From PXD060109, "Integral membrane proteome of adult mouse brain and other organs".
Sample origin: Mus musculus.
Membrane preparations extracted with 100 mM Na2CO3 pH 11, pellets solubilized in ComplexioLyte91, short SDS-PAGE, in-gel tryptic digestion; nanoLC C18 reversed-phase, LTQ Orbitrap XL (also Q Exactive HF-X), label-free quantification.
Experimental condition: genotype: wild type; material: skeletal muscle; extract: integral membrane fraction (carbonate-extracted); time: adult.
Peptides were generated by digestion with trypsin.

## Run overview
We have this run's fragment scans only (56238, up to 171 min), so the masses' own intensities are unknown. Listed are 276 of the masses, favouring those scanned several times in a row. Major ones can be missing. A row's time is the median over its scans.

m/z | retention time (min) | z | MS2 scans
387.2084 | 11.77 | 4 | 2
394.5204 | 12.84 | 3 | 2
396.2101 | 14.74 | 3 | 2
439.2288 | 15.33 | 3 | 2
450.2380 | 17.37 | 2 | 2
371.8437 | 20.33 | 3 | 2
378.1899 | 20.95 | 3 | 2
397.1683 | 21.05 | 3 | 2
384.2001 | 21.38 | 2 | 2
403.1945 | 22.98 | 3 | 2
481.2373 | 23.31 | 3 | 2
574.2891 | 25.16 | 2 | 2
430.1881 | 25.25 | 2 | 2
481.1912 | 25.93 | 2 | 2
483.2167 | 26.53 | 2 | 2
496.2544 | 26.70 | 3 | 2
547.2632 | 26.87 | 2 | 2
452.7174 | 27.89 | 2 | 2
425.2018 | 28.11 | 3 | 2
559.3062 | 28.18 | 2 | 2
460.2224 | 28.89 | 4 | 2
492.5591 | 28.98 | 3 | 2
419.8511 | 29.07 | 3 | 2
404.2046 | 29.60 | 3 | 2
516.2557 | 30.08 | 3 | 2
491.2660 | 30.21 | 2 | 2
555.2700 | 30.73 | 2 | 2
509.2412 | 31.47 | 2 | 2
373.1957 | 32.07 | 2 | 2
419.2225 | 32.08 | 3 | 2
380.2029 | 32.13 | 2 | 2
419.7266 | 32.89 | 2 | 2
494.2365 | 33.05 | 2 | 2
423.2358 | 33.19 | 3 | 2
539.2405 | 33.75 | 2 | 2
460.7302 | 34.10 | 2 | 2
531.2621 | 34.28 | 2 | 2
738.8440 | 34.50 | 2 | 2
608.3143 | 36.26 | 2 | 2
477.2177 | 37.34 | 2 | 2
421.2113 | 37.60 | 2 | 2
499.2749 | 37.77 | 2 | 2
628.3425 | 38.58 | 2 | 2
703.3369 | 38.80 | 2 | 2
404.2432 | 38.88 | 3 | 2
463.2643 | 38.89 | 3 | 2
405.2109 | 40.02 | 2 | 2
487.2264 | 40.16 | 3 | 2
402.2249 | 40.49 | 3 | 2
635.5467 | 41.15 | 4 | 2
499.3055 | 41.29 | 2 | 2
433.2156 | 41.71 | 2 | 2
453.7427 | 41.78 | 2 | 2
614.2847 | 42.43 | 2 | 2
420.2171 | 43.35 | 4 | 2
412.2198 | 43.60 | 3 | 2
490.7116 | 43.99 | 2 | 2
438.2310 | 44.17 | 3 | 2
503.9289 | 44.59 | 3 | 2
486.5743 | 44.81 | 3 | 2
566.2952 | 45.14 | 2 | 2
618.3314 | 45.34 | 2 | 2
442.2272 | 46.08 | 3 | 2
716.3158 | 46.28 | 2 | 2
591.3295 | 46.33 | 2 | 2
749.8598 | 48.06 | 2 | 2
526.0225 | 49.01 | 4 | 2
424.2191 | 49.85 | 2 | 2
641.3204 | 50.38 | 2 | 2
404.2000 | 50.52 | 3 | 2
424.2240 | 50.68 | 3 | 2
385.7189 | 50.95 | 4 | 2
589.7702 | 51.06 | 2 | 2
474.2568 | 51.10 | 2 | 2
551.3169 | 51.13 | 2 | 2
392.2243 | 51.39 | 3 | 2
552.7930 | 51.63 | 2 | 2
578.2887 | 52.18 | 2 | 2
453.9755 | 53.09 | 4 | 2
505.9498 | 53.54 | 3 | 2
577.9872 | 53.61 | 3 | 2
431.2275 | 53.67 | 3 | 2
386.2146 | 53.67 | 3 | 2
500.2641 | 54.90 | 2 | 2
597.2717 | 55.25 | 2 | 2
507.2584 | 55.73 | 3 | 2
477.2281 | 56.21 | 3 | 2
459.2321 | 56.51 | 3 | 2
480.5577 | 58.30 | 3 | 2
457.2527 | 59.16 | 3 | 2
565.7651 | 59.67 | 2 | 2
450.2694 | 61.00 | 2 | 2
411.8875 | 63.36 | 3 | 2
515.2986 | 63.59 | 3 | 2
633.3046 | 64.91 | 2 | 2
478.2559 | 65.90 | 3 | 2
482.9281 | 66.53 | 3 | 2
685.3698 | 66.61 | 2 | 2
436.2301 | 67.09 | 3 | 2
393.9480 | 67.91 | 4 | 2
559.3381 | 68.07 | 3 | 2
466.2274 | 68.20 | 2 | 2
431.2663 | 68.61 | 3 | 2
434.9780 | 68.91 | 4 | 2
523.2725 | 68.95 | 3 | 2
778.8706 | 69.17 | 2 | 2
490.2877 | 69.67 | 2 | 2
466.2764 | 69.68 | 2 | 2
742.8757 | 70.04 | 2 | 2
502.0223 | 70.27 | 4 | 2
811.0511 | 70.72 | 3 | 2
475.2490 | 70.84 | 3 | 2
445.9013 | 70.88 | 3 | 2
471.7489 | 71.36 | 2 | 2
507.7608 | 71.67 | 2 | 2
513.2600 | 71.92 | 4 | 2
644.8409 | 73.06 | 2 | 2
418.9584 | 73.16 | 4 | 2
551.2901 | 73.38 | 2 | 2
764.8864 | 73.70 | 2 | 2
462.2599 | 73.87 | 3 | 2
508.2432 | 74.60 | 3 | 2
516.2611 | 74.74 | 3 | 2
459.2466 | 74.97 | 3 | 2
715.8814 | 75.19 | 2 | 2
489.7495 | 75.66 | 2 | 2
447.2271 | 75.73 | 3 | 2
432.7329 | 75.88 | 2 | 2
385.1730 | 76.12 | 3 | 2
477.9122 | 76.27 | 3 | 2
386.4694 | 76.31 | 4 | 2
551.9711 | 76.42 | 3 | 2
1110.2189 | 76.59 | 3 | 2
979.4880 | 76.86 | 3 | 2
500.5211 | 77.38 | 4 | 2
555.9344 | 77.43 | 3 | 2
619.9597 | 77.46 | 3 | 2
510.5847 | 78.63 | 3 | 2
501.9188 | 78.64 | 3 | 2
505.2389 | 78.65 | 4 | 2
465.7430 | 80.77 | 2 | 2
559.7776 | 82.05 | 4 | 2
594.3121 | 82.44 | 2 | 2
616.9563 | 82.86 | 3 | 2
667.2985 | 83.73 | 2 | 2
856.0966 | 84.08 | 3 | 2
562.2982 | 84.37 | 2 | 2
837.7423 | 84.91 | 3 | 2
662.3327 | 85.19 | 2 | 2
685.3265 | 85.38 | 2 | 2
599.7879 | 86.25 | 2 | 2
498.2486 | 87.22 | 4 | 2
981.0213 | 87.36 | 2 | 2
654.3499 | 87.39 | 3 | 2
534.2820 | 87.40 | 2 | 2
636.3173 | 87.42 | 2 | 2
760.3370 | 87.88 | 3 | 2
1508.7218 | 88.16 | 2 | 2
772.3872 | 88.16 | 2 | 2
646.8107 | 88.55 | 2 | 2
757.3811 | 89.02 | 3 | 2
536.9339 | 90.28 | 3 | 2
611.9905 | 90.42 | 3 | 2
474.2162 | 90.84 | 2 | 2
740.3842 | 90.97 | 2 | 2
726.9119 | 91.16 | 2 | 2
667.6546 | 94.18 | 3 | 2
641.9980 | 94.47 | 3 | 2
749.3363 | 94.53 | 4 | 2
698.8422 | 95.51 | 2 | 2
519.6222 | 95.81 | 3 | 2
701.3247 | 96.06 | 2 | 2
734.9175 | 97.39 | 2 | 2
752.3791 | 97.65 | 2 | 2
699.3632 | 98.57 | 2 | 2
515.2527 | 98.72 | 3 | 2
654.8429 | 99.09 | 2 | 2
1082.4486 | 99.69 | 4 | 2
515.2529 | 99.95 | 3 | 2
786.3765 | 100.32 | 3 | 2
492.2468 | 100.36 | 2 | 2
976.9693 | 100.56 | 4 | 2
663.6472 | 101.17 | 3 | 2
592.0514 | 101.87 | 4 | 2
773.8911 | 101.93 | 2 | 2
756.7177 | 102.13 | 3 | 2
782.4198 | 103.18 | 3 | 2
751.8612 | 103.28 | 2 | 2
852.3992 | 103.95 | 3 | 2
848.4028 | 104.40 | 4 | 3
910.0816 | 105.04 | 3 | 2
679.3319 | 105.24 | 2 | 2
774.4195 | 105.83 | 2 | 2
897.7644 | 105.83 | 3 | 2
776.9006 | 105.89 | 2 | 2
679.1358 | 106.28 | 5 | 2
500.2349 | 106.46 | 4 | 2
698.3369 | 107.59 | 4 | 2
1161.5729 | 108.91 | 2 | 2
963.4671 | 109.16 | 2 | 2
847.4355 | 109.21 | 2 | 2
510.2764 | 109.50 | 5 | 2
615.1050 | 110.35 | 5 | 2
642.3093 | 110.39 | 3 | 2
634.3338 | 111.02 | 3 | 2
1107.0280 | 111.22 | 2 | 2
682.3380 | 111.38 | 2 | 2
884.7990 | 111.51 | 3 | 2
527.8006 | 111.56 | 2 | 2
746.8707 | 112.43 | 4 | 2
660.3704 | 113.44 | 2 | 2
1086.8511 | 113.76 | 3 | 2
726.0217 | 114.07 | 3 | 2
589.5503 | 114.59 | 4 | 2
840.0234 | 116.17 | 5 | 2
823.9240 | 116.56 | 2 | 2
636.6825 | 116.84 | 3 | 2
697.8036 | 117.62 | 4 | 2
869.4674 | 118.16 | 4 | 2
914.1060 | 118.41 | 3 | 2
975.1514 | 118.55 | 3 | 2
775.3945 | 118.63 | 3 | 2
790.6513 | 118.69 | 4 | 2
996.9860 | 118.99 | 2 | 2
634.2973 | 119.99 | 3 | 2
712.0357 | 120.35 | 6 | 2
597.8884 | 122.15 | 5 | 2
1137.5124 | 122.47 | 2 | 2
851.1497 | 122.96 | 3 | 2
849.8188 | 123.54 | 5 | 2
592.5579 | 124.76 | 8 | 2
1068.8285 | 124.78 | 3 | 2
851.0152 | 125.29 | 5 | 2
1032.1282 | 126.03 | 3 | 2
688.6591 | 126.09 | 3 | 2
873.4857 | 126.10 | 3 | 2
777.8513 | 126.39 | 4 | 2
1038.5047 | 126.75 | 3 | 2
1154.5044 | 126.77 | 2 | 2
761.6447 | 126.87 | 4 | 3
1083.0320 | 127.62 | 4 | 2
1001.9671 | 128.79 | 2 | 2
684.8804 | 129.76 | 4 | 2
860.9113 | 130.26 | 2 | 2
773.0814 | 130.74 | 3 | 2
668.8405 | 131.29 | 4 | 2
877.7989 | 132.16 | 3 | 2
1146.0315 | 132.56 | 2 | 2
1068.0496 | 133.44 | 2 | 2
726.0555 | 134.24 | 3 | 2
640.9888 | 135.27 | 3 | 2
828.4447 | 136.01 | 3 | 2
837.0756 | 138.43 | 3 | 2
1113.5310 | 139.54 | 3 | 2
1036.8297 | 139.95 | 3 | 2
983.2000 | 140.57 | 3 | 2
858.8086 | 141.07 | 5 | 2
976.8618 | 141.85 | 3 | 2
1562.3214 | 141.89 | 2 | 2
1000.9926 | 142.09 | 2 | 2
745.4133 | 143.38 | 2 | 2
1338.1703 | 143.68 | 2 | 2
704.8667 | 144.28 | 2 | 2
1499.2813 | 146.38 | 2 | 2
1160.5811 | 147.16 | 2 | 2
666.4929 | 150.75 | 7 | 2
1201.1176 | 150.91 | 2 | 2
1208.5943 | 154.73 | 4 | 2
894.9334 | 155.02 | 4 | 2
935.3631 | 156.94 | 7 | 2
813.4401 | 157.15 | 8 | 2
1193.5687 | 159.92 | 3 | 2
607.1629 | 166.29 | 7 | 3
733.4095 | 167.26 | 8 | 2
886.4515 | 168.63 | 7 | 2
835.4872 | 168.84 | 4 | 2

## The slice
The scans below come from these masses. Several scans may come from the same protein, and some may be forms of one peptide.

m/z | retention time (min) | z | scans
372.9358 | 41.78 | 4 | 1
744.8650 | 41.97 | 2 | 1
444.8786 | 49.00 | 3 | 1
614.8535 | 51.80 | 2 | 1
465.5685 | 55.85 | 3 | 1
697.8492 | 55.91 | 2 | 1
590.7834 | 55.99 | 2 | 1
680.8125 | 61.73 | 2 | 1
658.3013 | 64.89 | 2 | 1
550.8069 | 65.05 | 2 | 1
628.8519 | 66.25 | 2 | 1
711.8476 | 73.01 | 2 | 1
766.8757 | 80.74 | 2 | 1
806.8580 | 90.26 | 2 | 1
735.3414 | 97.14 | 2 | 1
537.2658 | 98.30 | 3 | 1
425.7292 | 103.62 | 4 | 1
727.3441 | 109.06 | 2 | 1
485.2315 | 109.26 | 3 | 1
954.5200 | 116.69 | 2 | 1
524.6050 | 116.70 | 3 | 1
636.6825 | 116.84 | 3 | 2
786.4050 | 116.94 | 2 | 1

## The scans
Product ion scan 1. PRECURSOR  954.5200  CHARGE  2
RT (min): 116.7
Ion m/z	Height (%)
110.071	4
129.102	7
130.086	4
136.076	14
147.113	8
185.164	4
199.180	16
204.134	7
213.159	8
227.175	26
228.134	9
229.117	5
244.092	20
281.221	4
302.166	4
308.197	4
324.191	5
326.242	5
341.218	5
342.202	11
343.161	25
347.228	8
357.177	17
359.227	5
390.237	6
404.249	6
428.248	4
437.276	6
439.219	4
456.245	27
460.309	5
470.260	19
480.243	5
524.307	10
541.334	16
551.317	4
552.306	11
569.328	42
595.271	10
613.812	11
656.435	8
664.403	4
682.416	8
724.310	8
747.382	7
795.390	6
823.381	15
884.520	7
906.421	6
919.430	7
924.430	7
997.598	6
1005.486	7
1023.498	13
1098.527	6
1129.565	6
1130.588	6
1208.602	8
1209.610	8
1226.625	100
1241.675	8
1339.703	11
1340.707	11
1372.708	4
Peptide call: LLDQVIPPIGDDEVTVGK (very strong)
Protein: Voltage-dependent L-type calcium channel subunit alpha-1S (Cacna1s, Q02789)
Fragment assignments: 129.10 y1-H2O, 130.09 y1-NH3, 147.11 y1, 185.16 int. VI-CO, 199.18 a2, 204.13 y2, 213.16 int. VI, 227.18 b2, 228.13 int. QV, 229.12 int. LD, 244.09 int. DQ, 308.20 int. IPP, 324.19 b3-H2O, 341.22 int. QVI, 342.20 b3, 343.16 int. DQV, 357.18 int. LDQ, 404.25 y4, 456.25 int. LDQV, 470.26 b4, 480.24 int. PPIGD, 541.33 a5, 551.32 b5-H2O, 552.31 b5-NH3, 569.33 b5, 595.27 int. PPIGDD, 613.81 y12(2+), 664.40 b6-H2O, 682.42 b6, 747.38 y7, 919.43 y9, 1129.57 y11, 1208.60 y12-H2O, 1209.61 y12-NH3, 1226.63 y12, 1339.70 y13, 1340.71 y13 M+1

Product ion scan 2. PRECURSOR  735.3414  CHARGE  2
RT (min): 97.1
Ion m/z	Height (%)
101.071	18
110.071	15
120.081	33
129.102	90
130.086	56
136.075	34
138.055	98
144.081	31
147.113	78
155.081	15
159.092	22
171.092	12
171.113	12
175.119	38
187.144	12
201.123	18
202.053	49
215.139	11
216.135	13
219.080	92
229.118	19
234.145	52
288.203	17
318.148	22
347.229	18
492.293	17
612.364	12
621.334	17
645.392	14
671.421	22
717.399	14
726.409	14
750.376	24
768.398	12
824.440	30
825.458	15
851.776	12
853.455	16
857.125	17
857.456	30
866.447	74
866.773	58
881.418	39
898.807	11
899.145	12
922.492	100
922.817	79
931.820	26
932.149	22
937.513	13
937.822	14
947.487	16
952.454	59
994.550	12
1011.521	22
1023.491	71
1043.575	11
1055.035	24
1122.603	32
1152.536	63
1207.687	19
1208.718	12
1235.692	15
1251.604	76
Peptide call: AM[+15.9949]VEAAMEEGIFR (very strong)
Protein: Voltage-dependent L-type calcium channel subunit alpha-1S (Cacna1s, Q02789)
Fragment assignments: 120.08 imm(F), 155.08 b2-CH4SO, 175.12 y1, 219.08 b2, 318.15 b3, 492.29 y4, 621.33 y5, 750.38 y6, 881.42 y7, 952.45 y8, 1023.49 y9, 1152.54 y10, 1251.60 y11
Probably mixed in: LGWVRPDLGQLSK, 2+, precursor 734.92. Ions: 147.11 y1, 171.11 b2, 234.15 y2, 347.23 y3, 612.36 b5, 645.39 y6, 824.44 b7, 994.55 b9, 1122.60 b10, 1235.69 b11

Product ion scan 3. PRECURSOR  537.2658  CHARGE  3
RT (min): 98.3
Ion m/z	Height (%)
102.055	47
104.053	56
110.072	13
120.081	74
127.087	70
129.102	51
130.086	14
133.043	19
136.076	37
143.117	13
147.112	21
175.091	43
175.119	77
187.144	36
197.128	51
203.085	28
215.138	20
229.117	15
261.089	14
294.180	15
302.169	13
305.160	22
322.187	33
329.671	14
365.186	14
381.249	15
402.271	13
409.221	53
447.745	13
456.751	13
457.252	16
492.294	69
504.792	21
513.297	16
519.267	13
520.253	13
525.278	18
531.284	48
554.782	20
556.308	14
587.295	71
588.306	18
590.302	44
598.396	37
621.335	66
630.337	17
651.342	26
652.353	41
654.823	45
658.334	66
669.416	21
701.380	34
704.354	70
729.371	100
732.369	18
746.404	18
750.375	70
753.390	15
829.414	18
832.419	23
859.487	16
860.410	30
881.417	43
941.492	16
Against scan 2, the neutral mass is about 140.11 Da heavier. Recurring here: scan 2's y1, y4, y5, y6 and y7.
Peptide call: RAMVEAAMEEGIFR (very strong)
Protein: Voltage-dependent L-type calcium channel subunit alpha-1S (Cacna1s, Q02789)
Fragment assignments: 102.06 imm(E), 104.05 imm(M), 120.08 imm(F), 175.09 int. AM-CO, 175.12 y1, 203.09 int. AM, 229.12 int. VE, 261.09 int. ME, 302.17 y5-H2O(2+), 305.16 y2-NH3, 322.19 y2, 329.67 b6(2+), 365.19 b7(2+), 492.29 y4, 587.30 b5, 621.34 y5, 630.34 a6, 658.33 b6, 701.38 a7, 729.37 b7, 732.37 y6-H2O, 750.38 y6, 832.42 a8, 860.41 b8, 881.42 y7

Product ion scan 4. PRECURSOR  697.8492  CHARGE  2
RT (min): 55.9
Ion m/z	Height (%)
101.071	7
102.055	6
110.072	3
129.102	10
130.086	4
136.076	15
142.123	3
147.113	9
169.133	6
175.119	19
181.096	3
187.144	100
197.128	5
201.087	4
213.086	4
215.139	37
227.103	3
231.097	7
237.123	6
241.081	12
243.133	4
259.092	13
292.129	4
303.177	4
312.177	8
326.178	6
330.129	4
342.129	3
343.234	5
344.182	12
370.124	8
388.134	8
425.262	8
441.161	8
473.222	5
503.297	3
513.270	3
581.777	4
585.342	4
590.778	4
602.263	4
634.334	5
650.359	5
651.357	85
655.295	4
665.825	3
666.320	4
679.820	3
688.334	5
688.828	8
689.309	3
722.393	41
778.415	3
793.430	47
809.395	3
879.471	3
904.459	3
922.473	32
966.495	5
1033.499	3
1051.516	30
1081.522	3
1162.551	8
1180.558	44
Peptide call: TIEEEAAPEIHR (very strong)
Protein: Voltage-dependent L-type calcium channel subunit alpha-1S (Cacna1s, Q02789)
Fragment assignments: 102.06 imm(E), 110.07 imm(H), 175.12 y1, 187.14 a2, 197.13 b2-H2O, 201.09 int. EA, 215.14 b2, 227.10 int. PE, 231.10 int. EE-CO, 241.08 int. EE-H2O, 243.13 int. IE, 259.09 int. EE, 312.18 y2, 330.13 int. EEA, 344.18 b3, 370.12 int. EEE-H2O, 388.13 int. EEE, 425.26 y3, 473.22 b4, 581.78 y10-H2O(2+), 590.78 y10(2+), 602.26 b5, 634.33 y5-NH3, 651.36 y5, 655.30 b6-H2O, 722.39 y6, 793.43 y7, 904.46 y8-H2O, 922.47 y8, 1033.50 y9-H2O, 1051.52 y9, 1162.55 y10-H2O, 1180.56 y10

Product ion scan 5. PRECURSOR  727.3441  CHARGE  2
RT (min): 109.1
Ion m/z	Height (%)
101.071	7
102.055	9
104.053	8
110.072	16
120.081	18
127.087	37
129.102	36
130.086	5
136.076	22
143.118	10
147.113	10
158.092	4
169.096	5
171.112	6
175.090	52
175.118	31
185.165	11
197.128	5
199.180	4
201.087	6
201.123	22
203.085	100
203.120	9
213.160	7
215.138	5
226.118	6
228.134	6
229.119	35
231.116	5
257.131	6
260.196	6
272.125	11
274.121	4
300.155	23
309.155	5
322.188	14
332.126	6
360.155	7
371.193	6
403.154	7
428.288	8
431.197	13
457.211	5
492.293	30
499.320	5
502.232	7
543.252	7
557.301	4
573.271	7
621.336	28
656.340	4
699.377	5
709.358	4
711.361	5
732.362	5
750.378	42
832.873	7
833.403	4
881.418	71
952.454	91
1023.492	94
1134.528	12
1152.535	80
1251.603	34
Compared with scan 2, this peptide measures about 15.99 Da lighter. The peaks in common include scan 2's y4, y5, y6, y7, y8, y9, y10 and y11. Shifted by that mass: scan 2's b2 to 203.09.
Peptide call: AMVEAAMEEGIFR (very strong)
Protein: Voltage-dependent L-type calcium channel subunit alpha-1S (Cacna1s, Q02789)
Fragment assignments: 102.06 imm(E), 104.05 imm(M), 120.08 imm(F), 143.12 int. GI-CO, 158.09 y1-NH3, 171.11 int. GI, 175.09 a2, 175.12 y1, 201.09 int. EA, 201.12 int. VE-CO, 203.09 b2, 203.12 int. MV-CO, 229.12 int. VE, 231.12 int. MV, 272.13 int. EAA, 274.12 int. AAM, 300.16 int. VEA, 322.19 y2, 332.13 int. AME, 371.19 int. VEAA, 431.20 b4, 492.29 y4, 502.23 b5, 573.27 b6, 621.34 y5, 732.36 y6-H2O, 750.38 y6, 881.42 y7, 952.45 y8, 1023.49 y9, 1134.53 y10-H2O, 1152.54 y10, 1251.60 y11

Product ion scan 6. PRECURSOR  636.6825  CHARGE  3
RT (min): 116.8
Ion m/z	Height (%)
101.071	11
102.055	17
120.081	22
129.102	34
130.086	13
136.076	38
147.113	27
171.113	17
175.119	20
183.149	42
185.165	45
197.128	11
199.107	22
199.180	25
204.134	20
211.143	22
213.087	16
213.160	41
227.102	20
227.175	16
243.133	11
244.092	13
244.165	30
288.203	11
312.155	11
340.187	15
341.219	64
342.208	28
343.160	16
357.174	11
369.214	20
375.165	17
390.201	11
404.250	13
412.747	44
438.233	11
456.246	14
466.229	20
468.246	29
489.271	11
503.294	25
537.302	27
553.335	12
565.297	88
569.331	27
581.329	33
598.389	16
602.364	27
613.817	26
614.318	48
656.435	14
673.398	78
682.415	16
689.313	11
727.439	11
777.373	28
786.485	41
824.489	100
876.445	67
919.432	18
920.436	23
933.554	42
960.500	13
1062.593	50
Same neutral mass as scan 1, at another charge and at about the same time. Shared peaks include scan 1's b2, b5, b6, y1, y2, y4, y9 and y12(2+).
Peptide call: LLDQVIPPIGDDEVTVGK (very strong)
Protein: Voltage-dependent L-type calcium channel subunit alpha-1S (Cacna1s, Q02789)
Fragment assignments: 101.07 imm(Q), 102.06 imm(E), 129.10 y1-H2O, 130.09 y1-NH3, 147.11 y1, 199.18 a2, 204.13 y2, 227.18 b2, 404.25 y4, 565.30 y11(2+), 569.33 b5, 613.82 y12(2+), 682.42 b6, 919.43 y9

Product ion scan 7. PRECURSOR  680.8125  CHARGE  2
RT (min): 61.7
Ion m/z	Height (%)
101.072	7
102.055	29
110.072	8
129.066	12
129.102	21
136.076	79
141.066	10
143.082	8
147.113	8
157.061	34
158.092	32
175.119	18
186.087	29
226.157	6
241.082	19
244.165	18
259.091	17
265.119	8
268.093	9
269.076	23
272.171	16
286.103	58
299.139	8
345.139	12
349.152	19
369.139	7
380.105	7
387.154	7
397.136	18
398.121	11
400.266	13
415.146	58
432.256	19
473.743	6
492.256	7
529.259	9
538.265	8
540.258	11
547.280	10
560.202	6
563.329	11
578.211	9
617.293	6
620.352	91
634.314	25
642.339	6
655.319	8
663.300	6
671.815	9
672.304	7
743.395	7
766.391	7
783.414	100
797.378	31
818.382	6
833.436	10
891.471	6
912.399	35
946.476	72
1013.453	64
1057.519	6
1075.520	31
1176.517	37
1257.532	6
Peptide call: [+27.9949]-QEEYYGYRPK (moderate)
Protein: Voltage-dependent L-type calcium channel subunit alpha-1S (Cacna1s, Q02789), if the peptide is right
Fragment assignments: 101.07 imm(Q), 102.06 imm(E), 129.07 a1, 129.10 y1-H2O, 136.08 imm(Y), 147.11 y1, 157.06 b1, 226.16 y2-H2O, 241.08 int. EE-H2O, 244.17 y2, 259.09 int. EE, 268.09 b2-H2O, 269.08 b2-NH3, 286.10 b2, 387.15 a3, 397.14 b3-H2O, 398.12 b3-NH3, 400.27 y3, 415.15 b3, 473.74 y7(2+), 529.26 y8-H2O(2+), 538.27 y8(2+), 540.26 int. YGYR, 560.20 b4-H2O, 563.33 y4, 578.21 b4, 620.35 y5, 672.30 parent-NH3(2+), 766.39 y6-NH3, 783.41 y6, 946.48 y7, 1057.52 y8-H2O, 1075.52 y8

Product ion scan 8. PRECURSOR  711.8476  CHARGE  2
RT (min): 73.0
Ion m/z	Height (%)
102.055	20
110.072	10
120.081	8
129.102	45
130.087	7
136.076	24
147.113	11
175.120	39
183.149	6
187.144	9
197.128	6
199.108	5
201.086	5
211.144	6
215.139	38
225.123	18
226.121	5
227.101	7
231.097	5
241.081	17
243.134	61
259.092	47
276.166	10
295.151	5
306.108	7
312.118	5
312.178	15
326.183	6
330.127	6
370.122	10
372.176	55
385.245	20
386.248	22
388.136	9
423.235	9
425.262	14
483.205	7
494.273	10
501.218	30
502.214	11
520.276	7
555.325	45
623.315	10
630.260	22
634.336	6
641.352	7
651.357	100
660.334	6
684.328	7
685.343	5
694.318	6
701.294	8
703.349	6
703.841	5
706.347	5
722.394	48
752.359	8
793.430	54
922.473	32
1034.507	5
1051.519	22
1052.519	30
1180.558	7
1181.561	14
Relative to scan 4, the neutral mass is about 28.00 Da heavier. Recurring here: that scan's y2, y3, y5, y6, y7, y8, y9 and y10. Shifted by that mass: scan 4's b2 to 243.13, b3 to 372.18, b4 to 501.22, b5 to 630.26.
Peptide call: [+27.9949]-TIEEEAAPEIHR (strong)
Protein: Voltage-dependent L-type calcium channel subunit alpha-1S (Cacna1s, Q02789)
Fragment assignments: 102.06 a1, 110.07 imm(H), 175.12 y1, 199.11 int. PE-CO, 201.09 int. EA, 215.14 a2, 225.12 b2-H2O, 227.10 int. PE, 231.10 int. EE-CO, 241.08 int. EE-H2O, 243.13 b2, 259.09 int. EE, 295.15 y2-NH3, 312.12 int. EEA-H2O, 312.18 y2, 330.13 int. EEA, 370.12 int. EEE-H2O, 372.18 b3, 388.14 int. EEE, 425.26 y3, 483.21 b4-H2O, 501.22 b4, 630.26 b5, 634.34 y5-NH3, 651.36 y5, 701.29 b6, 722.39 y6, 793.43 y7, 922.47 y8, 1051.52 y9, 1180.56 y10

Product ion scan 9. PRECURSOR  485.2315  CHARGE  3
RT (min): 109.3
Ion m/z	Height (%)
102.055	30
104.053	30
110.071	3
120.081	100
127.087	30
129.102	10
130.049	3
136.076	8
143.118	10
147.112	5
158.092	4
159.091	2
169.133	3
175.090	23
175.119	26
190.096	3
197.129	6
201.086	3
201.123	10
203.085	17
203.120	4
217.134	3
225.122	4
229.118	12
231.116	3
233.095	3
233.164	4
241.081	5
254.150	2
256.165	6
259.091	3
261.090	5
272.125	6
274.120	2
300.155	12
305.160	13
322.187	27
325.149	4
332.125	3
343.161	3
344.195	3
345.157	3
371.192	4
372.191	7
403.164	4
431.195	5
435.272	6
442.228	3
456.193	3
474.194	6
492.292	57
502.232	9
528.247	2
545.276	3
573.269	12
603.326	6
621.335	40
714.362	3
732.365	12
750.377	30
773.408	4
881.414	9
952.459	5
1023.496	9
The same neutral mass as scan 5, in a different charge state and at about the same time. Recurring here: scan 5's y1, y2, y4, y5, y6, y7, y8 and y9.
Peptide call: AMVEAAMEEGIFR (very strong)
Protein: Voltage-dependent L-type calcium channel subunit alpha-1S (Cacna1s, Q02789)
Fragment assignments: 102.06 imm(E), 104.05 imm(M), 120.08 imm(F), 158.09 y1-NH3, 175.09 a2, 175.12 y1, 201.09 int. EA, 201.12 int. VE-CO, 203.09 b2, 203.12 int. MV-CO, 229.12 int. VE, 231.12 int. MV, 233.10 int. ME-CO, 241.08 int. EE-H2O, 259.09 int. EE, 261.09 int. ME, 272.13 int. EAA, 274.12 int. AAM, 300.16 int. VEA, 305.16 y2-NH3, 322.19 y2, 332.13 int. AME, 371.19 int. VEAA, 403.16 int. EAAM, 431.20 b4, 435.27 y3, 492.29 y4, 502.23 b5, 545.28 a6, 573.27 b6, 603.33 y5-H2O, 621.34 y5, 732.37 y6-H2O, 750.38 y6, 881.41 y7, 952.46 y8, 1023.50 y9

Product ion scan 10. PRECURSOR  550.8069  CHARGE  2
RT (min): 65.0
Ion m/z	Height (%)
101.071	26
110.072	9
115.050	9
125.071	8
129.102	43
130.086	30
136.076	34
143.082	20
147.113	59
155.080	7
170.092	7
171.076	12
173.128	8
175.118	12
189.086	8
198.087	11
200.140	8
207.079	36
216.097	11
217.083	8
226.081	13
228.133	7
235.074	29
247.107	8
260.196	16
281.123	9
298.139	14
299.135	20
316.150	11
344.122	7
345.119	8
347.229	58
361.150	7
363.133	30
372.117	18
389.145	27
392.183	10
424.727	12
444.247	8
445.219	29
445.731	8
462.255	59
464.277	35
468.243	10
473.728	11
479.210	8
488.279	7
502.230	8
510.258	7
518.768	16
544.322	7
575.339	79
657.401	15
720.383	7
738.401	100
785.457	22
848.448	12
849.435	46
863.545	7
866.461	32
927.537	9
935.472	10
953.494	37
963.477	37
Peptide call: DTVQIQAGLR (strong)
Protein: Voltage-dependent L-type calcium channel subunit alpha-1S (Cacna1s, Q02789)
Fragment assignments: 101.07 imm(Q), 175.12 y1, 189.09 a2, 217.08 b2, 298.14 b3-H2O, 316.15 b3, 544.32 y5, 657.40 y6, 785.46 y7

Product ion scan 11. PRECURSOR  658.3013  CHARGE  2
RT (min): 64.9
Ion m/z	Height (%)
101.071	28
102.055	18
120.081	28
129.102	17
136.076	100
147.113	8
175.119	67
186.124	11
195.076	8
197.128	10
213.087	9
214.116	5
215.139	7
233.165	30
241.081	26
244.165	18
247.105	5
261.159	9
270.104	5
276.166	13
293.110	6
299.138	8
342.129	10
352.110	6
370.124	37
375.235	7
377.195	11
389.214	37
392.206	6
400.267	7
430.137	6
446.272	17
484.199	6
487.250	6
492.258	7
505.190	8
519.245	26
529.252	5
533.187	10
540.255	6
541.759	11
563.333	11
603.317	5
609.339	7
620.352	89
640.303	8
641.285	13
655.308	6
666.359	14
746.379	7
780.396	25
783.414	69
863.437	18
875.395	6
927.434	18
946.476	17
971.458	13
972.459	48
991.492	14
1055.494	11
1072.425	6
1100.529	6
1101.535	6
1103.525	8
Peptide call: [-17.0265]-QEEYYGYRPK (very strong)
Protein: Voltage-dependent L-type calcium channel subunit alpha-1S (Cacna1s, Q02789)
Fragment assignments: 101.07 imm(Q), 102.06 imm(E), 129.10 y1-H2O, 136.08 imm(Y), 147.11 y1, 213.09 a2, 241.08 b2, 244.17 y2, 293.11 int. EY, 342.13 a3, 352.11 b3-H2O, 370.12 b3, 377.20 int. GYR, 400.27 y3, 505.19 a4, 533.19 b4, 540.26 int. YGYR, 563.33 y4, 620.35 y5, 783.41 y6, 946.48 y7, 1072.43 b8

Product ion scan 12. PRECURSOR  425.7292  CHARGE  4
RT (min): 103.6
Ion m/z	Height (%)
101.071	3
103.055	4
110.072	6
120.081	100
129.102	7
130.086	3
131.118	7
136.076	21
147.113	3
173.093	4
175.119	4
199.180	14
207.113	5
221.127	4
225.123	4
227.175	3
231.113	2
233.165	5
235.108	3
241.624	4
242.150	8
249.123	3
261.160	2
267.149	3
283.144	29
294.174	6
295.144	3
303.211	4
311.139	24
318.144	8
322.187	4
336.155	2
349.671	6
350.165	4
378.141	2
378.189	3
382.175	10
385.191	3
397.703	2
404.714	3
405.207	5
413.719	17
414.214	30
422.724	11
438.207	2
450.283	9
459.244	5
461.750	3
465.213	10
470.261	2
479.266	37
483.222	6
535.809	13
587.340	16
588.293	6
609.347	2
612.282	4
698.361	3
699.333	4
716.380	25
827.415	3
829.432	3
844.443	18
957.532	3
Peptide call: FYATFLIQEHFRK (very strong)
Protein: Voltage-dependent L-type calcium channel subunit alpha-1S (Cacna1s, Q02789)
Fragment assignments: 101.07 imm(Q), 110.07 imm(H), 120.08 imm(F), 129.10 y1-H2O, 130.09 y1-NH3, 136.08 imm(Y), 147.11 y1, 173.09 int. AT, 199.18 int. LI-CO, 207.11 int. YA-CO, 221.13 int. TF-CO, 227.18 int. LI, 231.11 int. TF-H2O, 233.17 int. FL-CO, 235.11 int. YA, 242.15 int. IQ, 249.12 int. TF, 261.16 int. FL, 283.14 a2, 294.17 y4(2+), 303.21 y2, 311.14 b2, 318.14 int. YAT-H2O, 336.16 int. YAT, 382.18 b3, 413.72 y6-H2O(2+), 414.21 y6-NH3(2+), 422.72 y6(2+), 450.28 y3, 465.21 b4-H2O, 470.26 y7-H2O(2+), 479.27 y7(2+), 483.22 b4, 535.81 y8(2+), 587.34 y4, 609.35 y9(2+), 612.28 b5-H2O, 716.38 y5, 827.42 y6-NH3, 844.44 y6, 957.53 y7

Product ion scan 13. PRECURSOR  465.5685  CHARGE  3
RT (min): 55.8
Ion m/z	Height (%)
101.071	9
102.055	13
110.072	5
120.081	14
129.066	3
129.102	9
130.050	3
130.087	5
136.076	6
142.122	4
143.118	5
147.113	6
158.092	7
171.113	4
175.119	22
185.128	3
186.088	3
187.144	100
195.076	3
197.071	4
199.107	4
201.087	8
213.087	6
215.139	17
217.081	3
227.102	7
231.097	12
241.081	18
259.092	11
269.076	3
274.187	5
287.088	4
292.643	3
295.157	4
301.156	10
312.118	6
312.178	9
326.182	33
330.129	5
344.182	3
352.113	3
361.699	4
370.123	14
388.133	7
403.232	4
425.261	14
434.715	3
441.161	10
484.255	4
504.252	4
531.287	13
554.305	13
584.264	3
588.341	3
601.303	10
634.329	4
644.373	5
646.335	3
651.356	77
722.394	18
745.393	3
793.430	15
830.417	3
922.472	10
Same neutral mass as scan 4, at another charge and at about the same time. The peaks in common include scan 4's b3, y1, y2, y3, y5, y6, y7 and y8.
Peptide call: TIEEEAAPEIHR (very strong)
Protein: Voltage-dependent L-type calcium channel subunit alpha-1S (Cacna1s, Q02789)
Fragment assignments: 102.06 imm(E), 110.07 imm(H), 158.09 y1-NH3, 175.12 y1, 187.14 a2, 199.11 int. PE-CO, 201.09 int. EA, 215.14 b2, 227.10 int. PE, 231.10 int. EE-CO, 241.08 int. EE-H2O, 259.09 int. EE, 312.12 int. EEA-H2O, 312.18 y2, 326.18 y5(2+), 330.13 int. EEA, 344.18 b3, 361.70 y6(2+), 370.12 int. EEE-H2O, 388.13 int. EEE, 425.26 y3, 554.31 y4, 634.33 y5-NH3, 651.36 y5, 722.39 y6, 793.43 y7, 922.47 y8

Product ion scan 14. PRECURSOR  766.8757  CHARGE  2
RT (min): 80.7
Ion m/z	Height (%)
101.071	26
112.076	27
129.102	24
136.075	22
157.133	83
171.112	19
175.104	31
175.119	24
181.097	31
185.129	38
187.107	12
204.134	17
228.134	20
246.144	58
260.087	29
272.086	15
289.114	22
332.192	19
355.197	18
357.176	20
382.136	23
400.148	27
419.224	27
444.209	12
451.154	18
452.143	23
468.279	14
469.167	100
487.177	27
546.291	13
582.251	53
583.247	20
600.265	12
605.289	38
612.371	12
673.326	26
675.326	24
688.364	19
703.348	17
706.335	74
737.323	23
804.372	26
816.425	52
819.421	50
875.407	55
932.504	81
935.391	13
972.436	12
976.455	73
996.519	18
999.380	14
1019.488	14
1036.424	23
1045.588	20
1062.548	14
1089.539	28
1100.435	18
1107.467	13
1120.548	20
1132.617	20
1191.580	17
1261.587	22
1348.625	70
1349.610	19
Peptide call: AISGDLTAEEELER (very strong)
Protein: Voltage-dependent L-type calcium channel subunit alpha-1S (Cacna1s, Q02789)
Fragment assignments: 157.13 a2, 175.12 y1, 185.13 b2, 260.09 int. SGD, 444.21 b5, 546.29 y4, 675.33 y5, 804.37 y6, 875.41 y7, 976.46 y8, 1089.54 y9, 1261.59 y11, 1348.63 y12
Probably mixed in: IPSAVGYQPTLATDM[+15.9949]GTM[+15.9949]QER, 3+, precursor 766.70. Ions: 468.28 b5, 688.36 b7, 737.32 y6, 816.43 b8, 999.38 y8, 1100.44 y9

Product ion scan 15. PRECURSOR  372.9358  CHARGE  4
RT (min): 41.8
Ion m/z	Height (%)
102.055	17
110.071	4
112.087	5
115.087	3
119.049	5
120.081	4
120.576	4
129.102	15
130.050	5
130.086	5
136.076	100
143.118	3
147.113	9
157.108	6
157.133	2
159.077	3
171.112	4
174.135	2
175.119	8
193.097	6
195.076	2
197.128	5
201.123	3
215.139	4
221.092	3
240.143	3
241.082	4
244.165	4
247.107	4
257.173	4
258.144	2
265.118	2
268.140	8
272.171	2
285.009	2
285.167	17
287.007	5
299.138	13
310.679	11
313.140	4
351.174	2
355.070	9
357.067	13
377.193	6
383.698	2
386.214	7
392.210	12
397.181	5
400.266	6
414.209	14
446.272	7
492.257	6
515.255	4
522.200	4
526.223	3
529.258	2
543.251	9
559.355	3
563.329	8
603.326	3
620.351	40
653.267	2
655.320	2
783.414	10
Compared with scan 11, this peptide measures about 173.13 Da heavier. Shared peaks include that scan's y1, y2, y3, y4, y5 and y6. Moved by the same mass: scan 11's b2 to 414.21 (b3 here), b3 to 543.25 (b4 here).
Peptide call: RQEEYYGYRPK (very strong)
Protein: Voltage-dependent L-type calcium channel subunit alpha-1S (Cacna1s, Q02789)
Fragment assignments: 102.06 imm(E), 112.09 imm(R-NH3), 129.10 y1-H2O, 130.09 y1-NH3, 136.08 imm(Y), 147.11 y1, 193.10 int. YG-CO, 221.09 int. YG, 244.17 y2, 257.17 a2, 268.14 b2-NH3, 285.17 b2, 310.68 y5(2+), 377.19 int. GYR, 383.70 y6-NH3(2+), 386.21 a3, 392.21 y6(2+), 397.18 b3-NH3, 400.27 y3, 414.21 b3, 515.26 a4, 526.22 b4-NH3, 529.26 y8-H2O(2+), 543.25 b4, 563.33 y4, 603.33 y5-NH3, 620.35 y5, 783.41 y6

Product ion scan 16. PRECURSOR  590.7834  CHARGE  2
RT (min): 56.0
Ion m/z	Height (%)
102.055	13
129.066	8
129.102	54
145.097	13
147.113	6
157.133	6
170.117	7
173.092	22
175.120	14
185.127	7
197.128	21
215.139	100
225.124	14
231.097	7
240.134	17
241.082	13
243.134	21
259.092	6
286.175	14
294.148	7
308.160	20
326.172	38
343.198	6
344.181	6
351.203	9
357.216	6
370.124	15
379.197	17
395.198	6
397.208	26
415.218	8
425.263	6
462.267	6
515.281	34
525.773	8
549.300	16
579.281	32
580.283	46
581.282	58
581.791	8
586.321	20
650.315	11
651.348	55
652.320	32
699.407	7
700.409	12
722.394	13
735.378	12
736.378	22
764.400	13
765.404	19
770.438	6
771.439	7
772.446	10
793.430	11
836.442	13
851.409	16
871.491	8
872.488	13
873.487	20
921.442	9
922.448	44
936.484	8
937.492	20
Against scan 13, this peptide measures about 214.13 Da lighter. The peaks in common include scan 13's y1, y3, y5, y6 and y7.
Peptide call: EEEAAPEIHR (strong)
Protein: Voltage-dependent L-type calcium channel subunit alpha-1S (Cacna1s, Q02789)
Fragment assignments: 102.06 a1, 175.12 y1, 231.10 a2, 241.08 b2-H2O, 259.09 b2, 370.12 b3-H2O, 425.26 y3, 651.35 y5, 722.39 y6, 793.43 y7

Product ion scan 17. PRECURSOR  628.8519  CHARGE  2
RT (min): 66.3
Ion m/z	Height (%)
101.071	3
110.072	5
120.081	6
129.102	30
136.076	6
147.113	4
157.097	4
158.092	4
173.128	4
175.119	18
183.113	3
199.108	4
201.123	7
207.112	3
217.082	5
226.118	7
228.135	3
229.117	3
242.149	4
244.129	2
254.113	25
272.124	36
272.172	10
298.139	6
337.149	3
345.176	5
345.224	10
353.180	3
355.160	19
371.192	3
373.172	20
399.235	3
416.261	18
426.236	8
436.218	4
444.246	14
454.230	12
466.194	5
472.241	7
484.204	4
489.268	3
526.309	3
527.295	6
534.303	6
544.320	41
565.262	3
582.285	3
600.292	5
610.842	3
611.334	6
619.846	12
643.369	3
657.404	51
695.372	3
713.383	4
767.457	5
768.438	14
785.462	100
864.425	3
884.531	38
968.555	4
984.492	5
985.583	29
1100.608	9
Against scan 10, the neutral mass is about 156.09 Da heavier. Shared peaks include scan 10's y1, y5, y6 and y7. Shifted by that mass: scan 10's b2 to 373.17 (b3 here), b3 to 472.24 (b4 here).
Peptide call: K[+27.9949]DTVQIQAGLR (moderate); alternatively [+27.9949]-KDTVQIQAGLR (very weak)
Same sequence; the site is what is uncertain.
Protein: Voltage-dependent L-type calcium channel subunit alpha-1S (Cacna1s, Q02789)
Fragment assignments for the first candidate: 101.07 imm(Q), 129.10 a1, 158.09 y1-NH3, 173.13 int. TV-CO, 175.12 y1, 183.11 int. TV-H2O, 201.12 int. TV, 217.08 int. DT, 228.14 int. VQ, 242.15 int. QI, 244.13 a2, 254.11 b2-H2O, 272.12 b2, 345.18 a3, 345.22 y3, 355.16 b3-H2O, 373.17 b3, 399.24 y4-NH3, 416.26 y4, 444.25 a4, 454.23 b4-H2O, 472.24 b4, 527.30 y5-NH3, 544.32 y5, 582.29 b5-H2O, 619.85 parent-H2O(2+), 657.40 y6, 695.37 b6-H2O, 713.38 b6, 768.44 y7-NH3, 785.46 y7, 884.53 y8, 968.56 y9-NH3, 985.58 y9, 1100.61 y10

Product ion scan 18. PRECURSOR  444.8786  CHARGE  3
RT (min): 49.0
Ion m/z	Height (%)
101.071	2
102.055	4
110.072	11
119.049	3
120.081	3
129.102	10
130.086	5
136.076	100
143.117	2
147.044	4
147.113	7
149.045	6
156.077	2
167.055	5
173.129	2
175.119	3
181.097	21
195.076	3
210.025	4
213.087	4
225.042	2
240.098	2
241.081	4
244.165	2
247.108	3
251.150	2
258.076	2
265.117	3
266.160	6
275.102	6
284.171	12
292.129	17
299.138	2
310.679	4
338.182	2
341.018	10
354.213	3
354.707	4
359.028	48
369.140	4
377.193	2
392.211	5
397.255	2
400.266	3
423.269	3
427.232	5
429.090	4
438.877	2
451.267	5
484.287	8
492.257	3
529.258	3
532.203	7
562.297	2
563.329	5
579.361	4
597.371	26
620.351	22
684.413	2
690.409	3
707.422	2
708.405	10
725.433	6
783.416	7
Relative to scan 11, this peptide measures about 17.03 Da heavier. Recurring here: that scan's y1, y2, y3, y4, y5 and y6.
Peptide call: QEEYYGYRPK (very strong)
Protein: Voltage-dependent L-type calcium channel subunit alpha-1S (Cacna1s, Q02789)
Fragment assignments: 101.07 a1, 102.06 imm(E), 129.10 y1-H2O, 130.09 y1-NH3, 136.08 imm(Y), 147.11 y1, 240.10 b2-H2O, 241.08 b2-NH3, 244.17 y2, 310.68 y5(2+), 369.14 b3-H2O, 377.19 int. GYR, 392.21 y6(2+), 400.27 y3, 438.88 parent-H2O(3+), 529.26 y8-H2O(2+), 532.20 b4-H2O, 563.33 y4, 620.35 y5, 783.42 y6

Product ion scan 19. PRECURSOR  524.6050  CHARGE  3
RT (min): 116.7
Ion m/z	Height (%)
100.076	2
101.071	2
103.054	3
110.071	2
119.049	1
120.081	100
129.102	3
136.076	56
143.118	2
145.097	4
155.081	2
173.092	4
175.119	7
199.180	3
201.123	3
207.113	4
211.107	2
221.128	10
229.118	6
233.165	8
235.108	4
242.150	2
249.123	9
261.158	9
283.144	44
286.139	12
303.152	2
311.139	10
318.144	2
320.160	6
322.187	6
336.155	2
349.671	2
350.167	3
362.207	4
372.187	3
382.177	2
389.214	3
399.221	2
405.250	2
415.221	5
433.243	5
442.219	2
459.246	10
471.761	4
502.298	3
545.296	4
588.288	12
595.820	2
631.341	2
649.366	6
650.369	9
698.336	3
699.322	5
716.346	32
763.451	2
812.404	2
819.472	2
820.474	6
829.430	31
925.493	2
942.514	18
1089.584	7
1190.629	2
Compared with scan 12, this peptide measures about 128.09 Da lighter. Recurring here: scan 12's b2 and b3. Shifted by that mass: that scan's y2 to 175.12 (y1 here), y3 to 322.19 (y2 here), y4 to 459.25 (y3 here), y5 to 588.29 (y4 here), y6 to 716.35 (y5 here).
Peptide call: FYATFLIQEHFR (very strong)
Protein: Voltage-dependent L-type calcium channel subunit alpha-1S (Cacna1s, Q02789)
Fragment assignments: 101.07 imm(Q), 110.07 imm(H), 120.08 imm(F), 136.08 imm(Y), 145.10 int. AT-CO, 155.08 int. AT-H2O, 173.09 int. AT, 175.12 y1, 207.11 int. YA-CO, 221.13 int. TF-CO, 233.17 int. FL-CO, 235.11 int. YA, 242.15 int. IQ, 249.12 int. TF, 261.16 int. FL, 283.14 a2, 311.14 b2, 318.14 int. YAT-H2O, 320.16 int. ATF, 322.19 y2, 336.16 int. YAT, 349.67 y5-H2O(2+), 350.17 y5-NH3(2+), 362.21 int. TFL, 382.18 b3, 415.22 y6(2+), 433.24 int. ATFL, 442.22 y3-NH3, 459.25 y3, 471.76 y7(2+), 502.30 int. FLIQ, 545.30 y8(2+), 588.29 y4, 595.82 y9(2+), 631.34 y10(2+), 698.34 y5-H2O, 699.32 y5-NH3, 716.35 y5, 812.40 y6-NH3, 829.43 y6, 925.49 y7-NH3, 942.51 y7, 1089.58 y8, 1190.63 y9

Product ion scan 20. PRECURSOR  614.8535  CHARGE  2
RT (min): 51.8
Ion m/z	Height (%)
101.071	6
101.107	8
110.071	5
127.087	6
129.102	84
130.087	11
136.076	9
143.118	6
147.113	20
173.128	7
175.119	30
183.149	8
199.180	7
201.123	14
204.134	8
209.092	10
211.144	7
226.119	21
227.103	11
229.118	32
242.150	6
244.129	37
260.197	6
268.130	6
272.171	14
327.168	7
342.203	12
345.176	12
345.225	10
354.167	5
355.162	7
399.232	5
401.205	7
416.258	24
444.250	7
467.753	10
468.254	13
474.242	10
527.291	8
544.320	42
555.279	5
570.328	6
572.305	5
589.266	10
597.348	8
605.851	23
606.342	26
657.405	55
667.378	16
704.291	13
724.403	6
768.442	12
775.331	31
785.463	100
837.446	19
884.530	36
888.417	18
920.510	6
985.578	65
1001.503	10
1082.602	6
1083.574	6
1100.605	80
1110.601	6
Compared with scan 10, this peptide measures about 128.09 Da heavier. Shared peaks include scan 10's y1, y5, y6 and y7. Shifted by that mass: scan 10's b2 to 345.18 (b3 here), b3 to 444.25 (b4 here).
Peptide call: KDTVQIQAGLR (very strong)
Protein: Voltage-dependent L-type calcium channel subunit alpha-1S (Cacna1s, Q02789)
Fragment assignments: 101.07 imm(Q), 101.11 a1, 173.13 int. TV-CO, 175.12 y1, 201.12 int. TV, 226.12 b2-H2O, 227.10 b2-NH3, 242.15 int. QI, 244.13 b2, 327.17 b3-H2O, 345.18 b3, 345.23 y3, 399.23 y4-NH3, 416.26 y4, 444.25 b4, 527.29 y5-NH3, 544.32 y5, 555.28 b5-NH3, 572.31 b5, 605.85 parent-H2O(2+), 606.34 parent-NH3(2+), 657.41 y6, 667.38 b6-H2O, 768.44 y7-NH3, 785.46 y7, 884.53 y8, 985.58 y9, 1082.60 y10-H2O, 1083.57 y10-NH3, 1100.61 y10

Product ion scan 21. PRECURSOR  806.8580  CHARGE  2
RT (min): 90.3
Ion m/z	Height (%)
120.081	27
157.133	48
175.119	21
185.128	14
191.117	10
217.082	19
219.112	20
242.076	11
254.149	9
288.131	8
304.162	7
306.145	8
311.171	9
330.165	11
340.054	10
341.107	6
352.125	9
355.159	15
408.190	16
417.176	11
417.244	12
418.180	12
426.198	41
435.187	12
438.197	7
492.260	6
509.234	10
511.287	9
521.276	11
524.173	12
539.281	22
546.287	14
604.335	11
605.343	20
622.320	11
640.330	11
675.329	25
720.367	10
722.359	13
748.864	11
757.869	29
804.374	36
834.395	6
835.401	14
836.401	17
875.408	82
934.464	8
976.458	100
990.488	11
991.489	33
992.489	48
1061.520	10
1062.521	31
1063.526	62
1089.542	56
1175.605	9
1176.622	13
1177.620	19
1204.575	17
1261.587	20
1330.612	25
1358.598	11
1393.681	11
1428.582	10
Against scan 14, the neutral mass is about 79.96 Da heavier. Recurring here: that scan's y1, y4, y5, y6, y7, y8, y9 and y11. Moved by the same mass: that scan's b5 to 524.17, y12 to 1428.58.
Peptide call: AIS[+79.9663]GDLTAEEELER (very strong)
Protein: Voltage-dependent L-type calcium channel subunit alpha-1S (Cacna1s, Q02789)
Fragment assignments: 157.13 a2, 175.12 y1, 185.13 b2, 254.15 b3-H3PO4, 304.16 y2, 311.17 b4-H3PO4, 330.17 int. DLT, 340.05 int. S[+79.9663]GD, 352.13 b3, 417.24 y3, 426.20 b5-H3PO4, 524.17 b5, 539.28 b6-H3PO4, 546.29 y4, 640.33 b7-H3PO4, 675.33 y5, 722.36 y13-H3PO4(2+), 757.87 parent-H3PO4(2+), 804.37 y6, 875.41 y7, 976.46 y8, 1089.54 y9, 1204.58 y10, 1261.59 y11, 1330.61 y12-H3PO4, 1428.58 y12

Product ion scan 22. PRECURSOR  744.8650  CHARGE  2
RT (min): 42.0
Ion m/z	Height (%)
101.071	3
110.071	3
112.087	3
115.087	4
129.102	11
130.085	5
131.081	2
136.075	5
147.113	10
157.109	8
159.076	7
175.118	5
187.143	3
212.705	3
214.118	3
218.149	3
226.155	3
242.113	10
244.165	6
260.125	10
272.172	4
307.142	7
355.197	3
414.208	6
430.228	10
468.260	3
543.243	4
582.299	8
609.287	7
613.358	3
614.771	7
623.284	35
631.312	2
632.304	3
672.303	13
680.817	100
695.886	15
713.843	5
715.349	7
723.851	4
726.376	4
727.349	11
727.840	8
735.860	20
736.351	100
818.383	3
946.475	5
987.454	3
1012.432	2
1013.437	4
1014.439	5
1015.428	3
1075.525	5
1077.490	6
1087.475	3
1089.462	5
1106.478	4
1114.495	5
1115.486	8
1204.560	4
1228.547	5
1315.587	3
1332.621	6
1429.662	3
The same neutral mass as scan 15, at another charge and at about the same time. The peaks in common include scan 15's b3, y1 and y2.
Peptide call: RQEEYYGYRPK (very strong)
Protein: Voltage-dependent L-type calcium channel subunit alpha-1S (Cacna1s, Q02789)
Fragment assignments: 101.07 imm(Q), 112.09 imm(R-NH3), 129.10 y1-H2O, 130.09 y1-NH3, 136.08 imm(Y), 147.11 y1, 226.16 y2-H2O, 244.17 y2, 414.21 b3, 614.77 b9-NH3(2+), 623.28 b9(2+), 735.86 parent-H2O(2+), 736.35 parent-NH3(2+), 946.48 y7, 1075.53 y8, 1089.46 b8, 1204.56 y9, 1228.55 b9-NH3, 1315.59 y10-NH3, 1332.62 y10

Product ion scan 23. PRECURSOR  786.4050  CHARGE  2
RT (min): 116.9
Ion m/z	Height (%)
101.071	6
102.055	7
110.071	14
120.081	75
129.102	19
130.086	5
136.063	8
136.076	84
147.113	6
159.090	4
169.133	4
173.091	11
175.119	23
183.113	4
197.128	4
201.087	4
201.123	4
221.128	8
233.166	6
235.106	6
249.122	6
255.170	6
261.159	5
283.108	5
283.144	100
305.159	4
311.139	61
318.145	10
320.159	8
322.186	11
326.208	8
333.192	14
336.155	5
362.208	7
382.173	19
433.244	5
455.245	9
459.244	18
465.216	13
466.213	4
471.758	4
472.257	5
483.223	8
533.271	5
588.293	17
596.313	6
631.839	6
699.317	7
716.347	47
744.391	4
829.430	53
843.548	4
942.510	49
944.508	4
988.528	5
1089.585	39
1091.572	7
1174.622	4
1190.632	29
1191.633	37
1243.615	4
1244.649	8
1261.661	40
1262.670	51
The same neutral mass as scan 19, at another charge and at about the same time. The peaks in common include scan 19's y3, y4, y5, y6, y7, y7(2+), y8 and y9.
Peptide call: FYATFLIQEHFR (very strong)
Protein: Voltage-dependent L-type calcium channel subunit alpha-1S (Cacna1s, Q02789)
Fragment assignments: 101.07 imm(Q), 102.06 imm(E), 110.07 imm(H), 120.08 imm(F), 136.08 imm(Y), 173.09 int. AT, 175.12 y1, 221.13 int. TF-CO, 233.17 int. FL-CO, 235.11 int. YA, 249.12 int. TF, 261.16 int. FL, 283.14 a2, 305.16 y2-NH3, 311.14 b2, 318.15 int. YAT-H2O, 320.16 int. ATF, 322.19 y2, 336.16 int. YAT, 362.21 int. TFL, 382.17 b3, 433.24 int. ATFL, 459.24 y3, 465.22 b4-H2O, 471.76 y7(2+), 472.26 y7(2+) M+1, 483.22 b4, 588.29 y4, 699.32 y5-NH3, 716.35 y5, 829.43 y6, 942.51 y7, 1089.59 y8, 1190.63 y9, 1191.63 y9 M+1, 1244.65 y10-NH3, 1261.66 y10, 1262.67 y10 M+1

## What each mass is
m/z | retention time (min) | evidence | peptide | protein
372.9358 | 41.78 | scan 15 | RQEEYYGYRPK | Cacna1s
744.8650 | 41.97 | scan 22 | RQEEYYGYRPK | Cacna1s
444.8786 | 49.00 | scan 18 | QEEYYGYRPK | Cacna1s
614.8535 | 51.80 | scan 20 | KDTVQIQAGLR | Cacna1s
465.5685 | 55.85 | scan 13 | TIEEEAAPEIHR | Cacna1s
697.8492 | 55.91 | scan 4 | TIEEEAAPEIHR | Cacna1s
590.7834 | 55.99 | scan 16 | EEEAAPEIHR | Cacna1s
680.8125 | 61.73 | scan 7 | [+27.9949]-QEEYYGYRPK (uncertain) | Cacna1s, if the peptide is right
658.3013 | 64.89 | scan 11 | [-17.0265]-QEEYYGYRPK | Cacna1s
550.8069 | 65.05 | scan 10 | DTVQIQAGLR | Cacna1s
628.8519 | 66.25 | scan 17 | K[+27.9949]DTVQIQAGLR (site uncertain) | Cacna1s
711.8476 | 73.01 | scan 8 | [+27.9949]-TIEEEAAPEIHR | Cacna1s
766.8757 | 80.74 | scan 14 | AISGDLTAEEELER | Cacna1s
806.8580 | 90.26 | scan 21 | AIS[+79.9663]GDLTAEEELER | Cacna1s
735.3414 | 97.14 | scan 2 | AM[+15.9949]VEAAMEEGIFR | Cacna1s
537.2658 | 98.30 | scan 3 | RAMVEAAMEEGIFR | Cacna1s
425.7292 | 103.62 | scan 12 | FYATFLIQEHFRK | Cacna1s
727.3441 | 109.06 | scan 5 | AMVEAAMEEGIFR | Cacna1s
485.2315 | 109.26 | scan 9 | AMVEAAMEEGIFR | Cacna1s
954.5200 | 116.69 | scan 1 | LLDQVIPPIGDDEVTVGK | Cacna1s
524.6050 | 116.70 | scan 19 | FYATFLIQEHFR | Cacna1s
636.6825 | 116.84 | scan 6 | LLDQVIPPIGDDEVTVGK | Cacna1s
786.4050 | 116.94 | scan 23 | FYATFLIQEHFR | Cacna1s

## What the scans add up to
- Scans 1, 2, 3, 4, 5, 6, 8, 9, 10, 11, 12, 13, 14, 15, 16, 17, 18, 19, 20, 21, 22 and 23: 12 peptides of Voltage-dependent L-type calcium channel subunit alpha-1S (Cacna1s, Q02789). These scans cover residues 1505-1535 and 1539-1599 of its 1852 residues. Scan 7 may belong here too.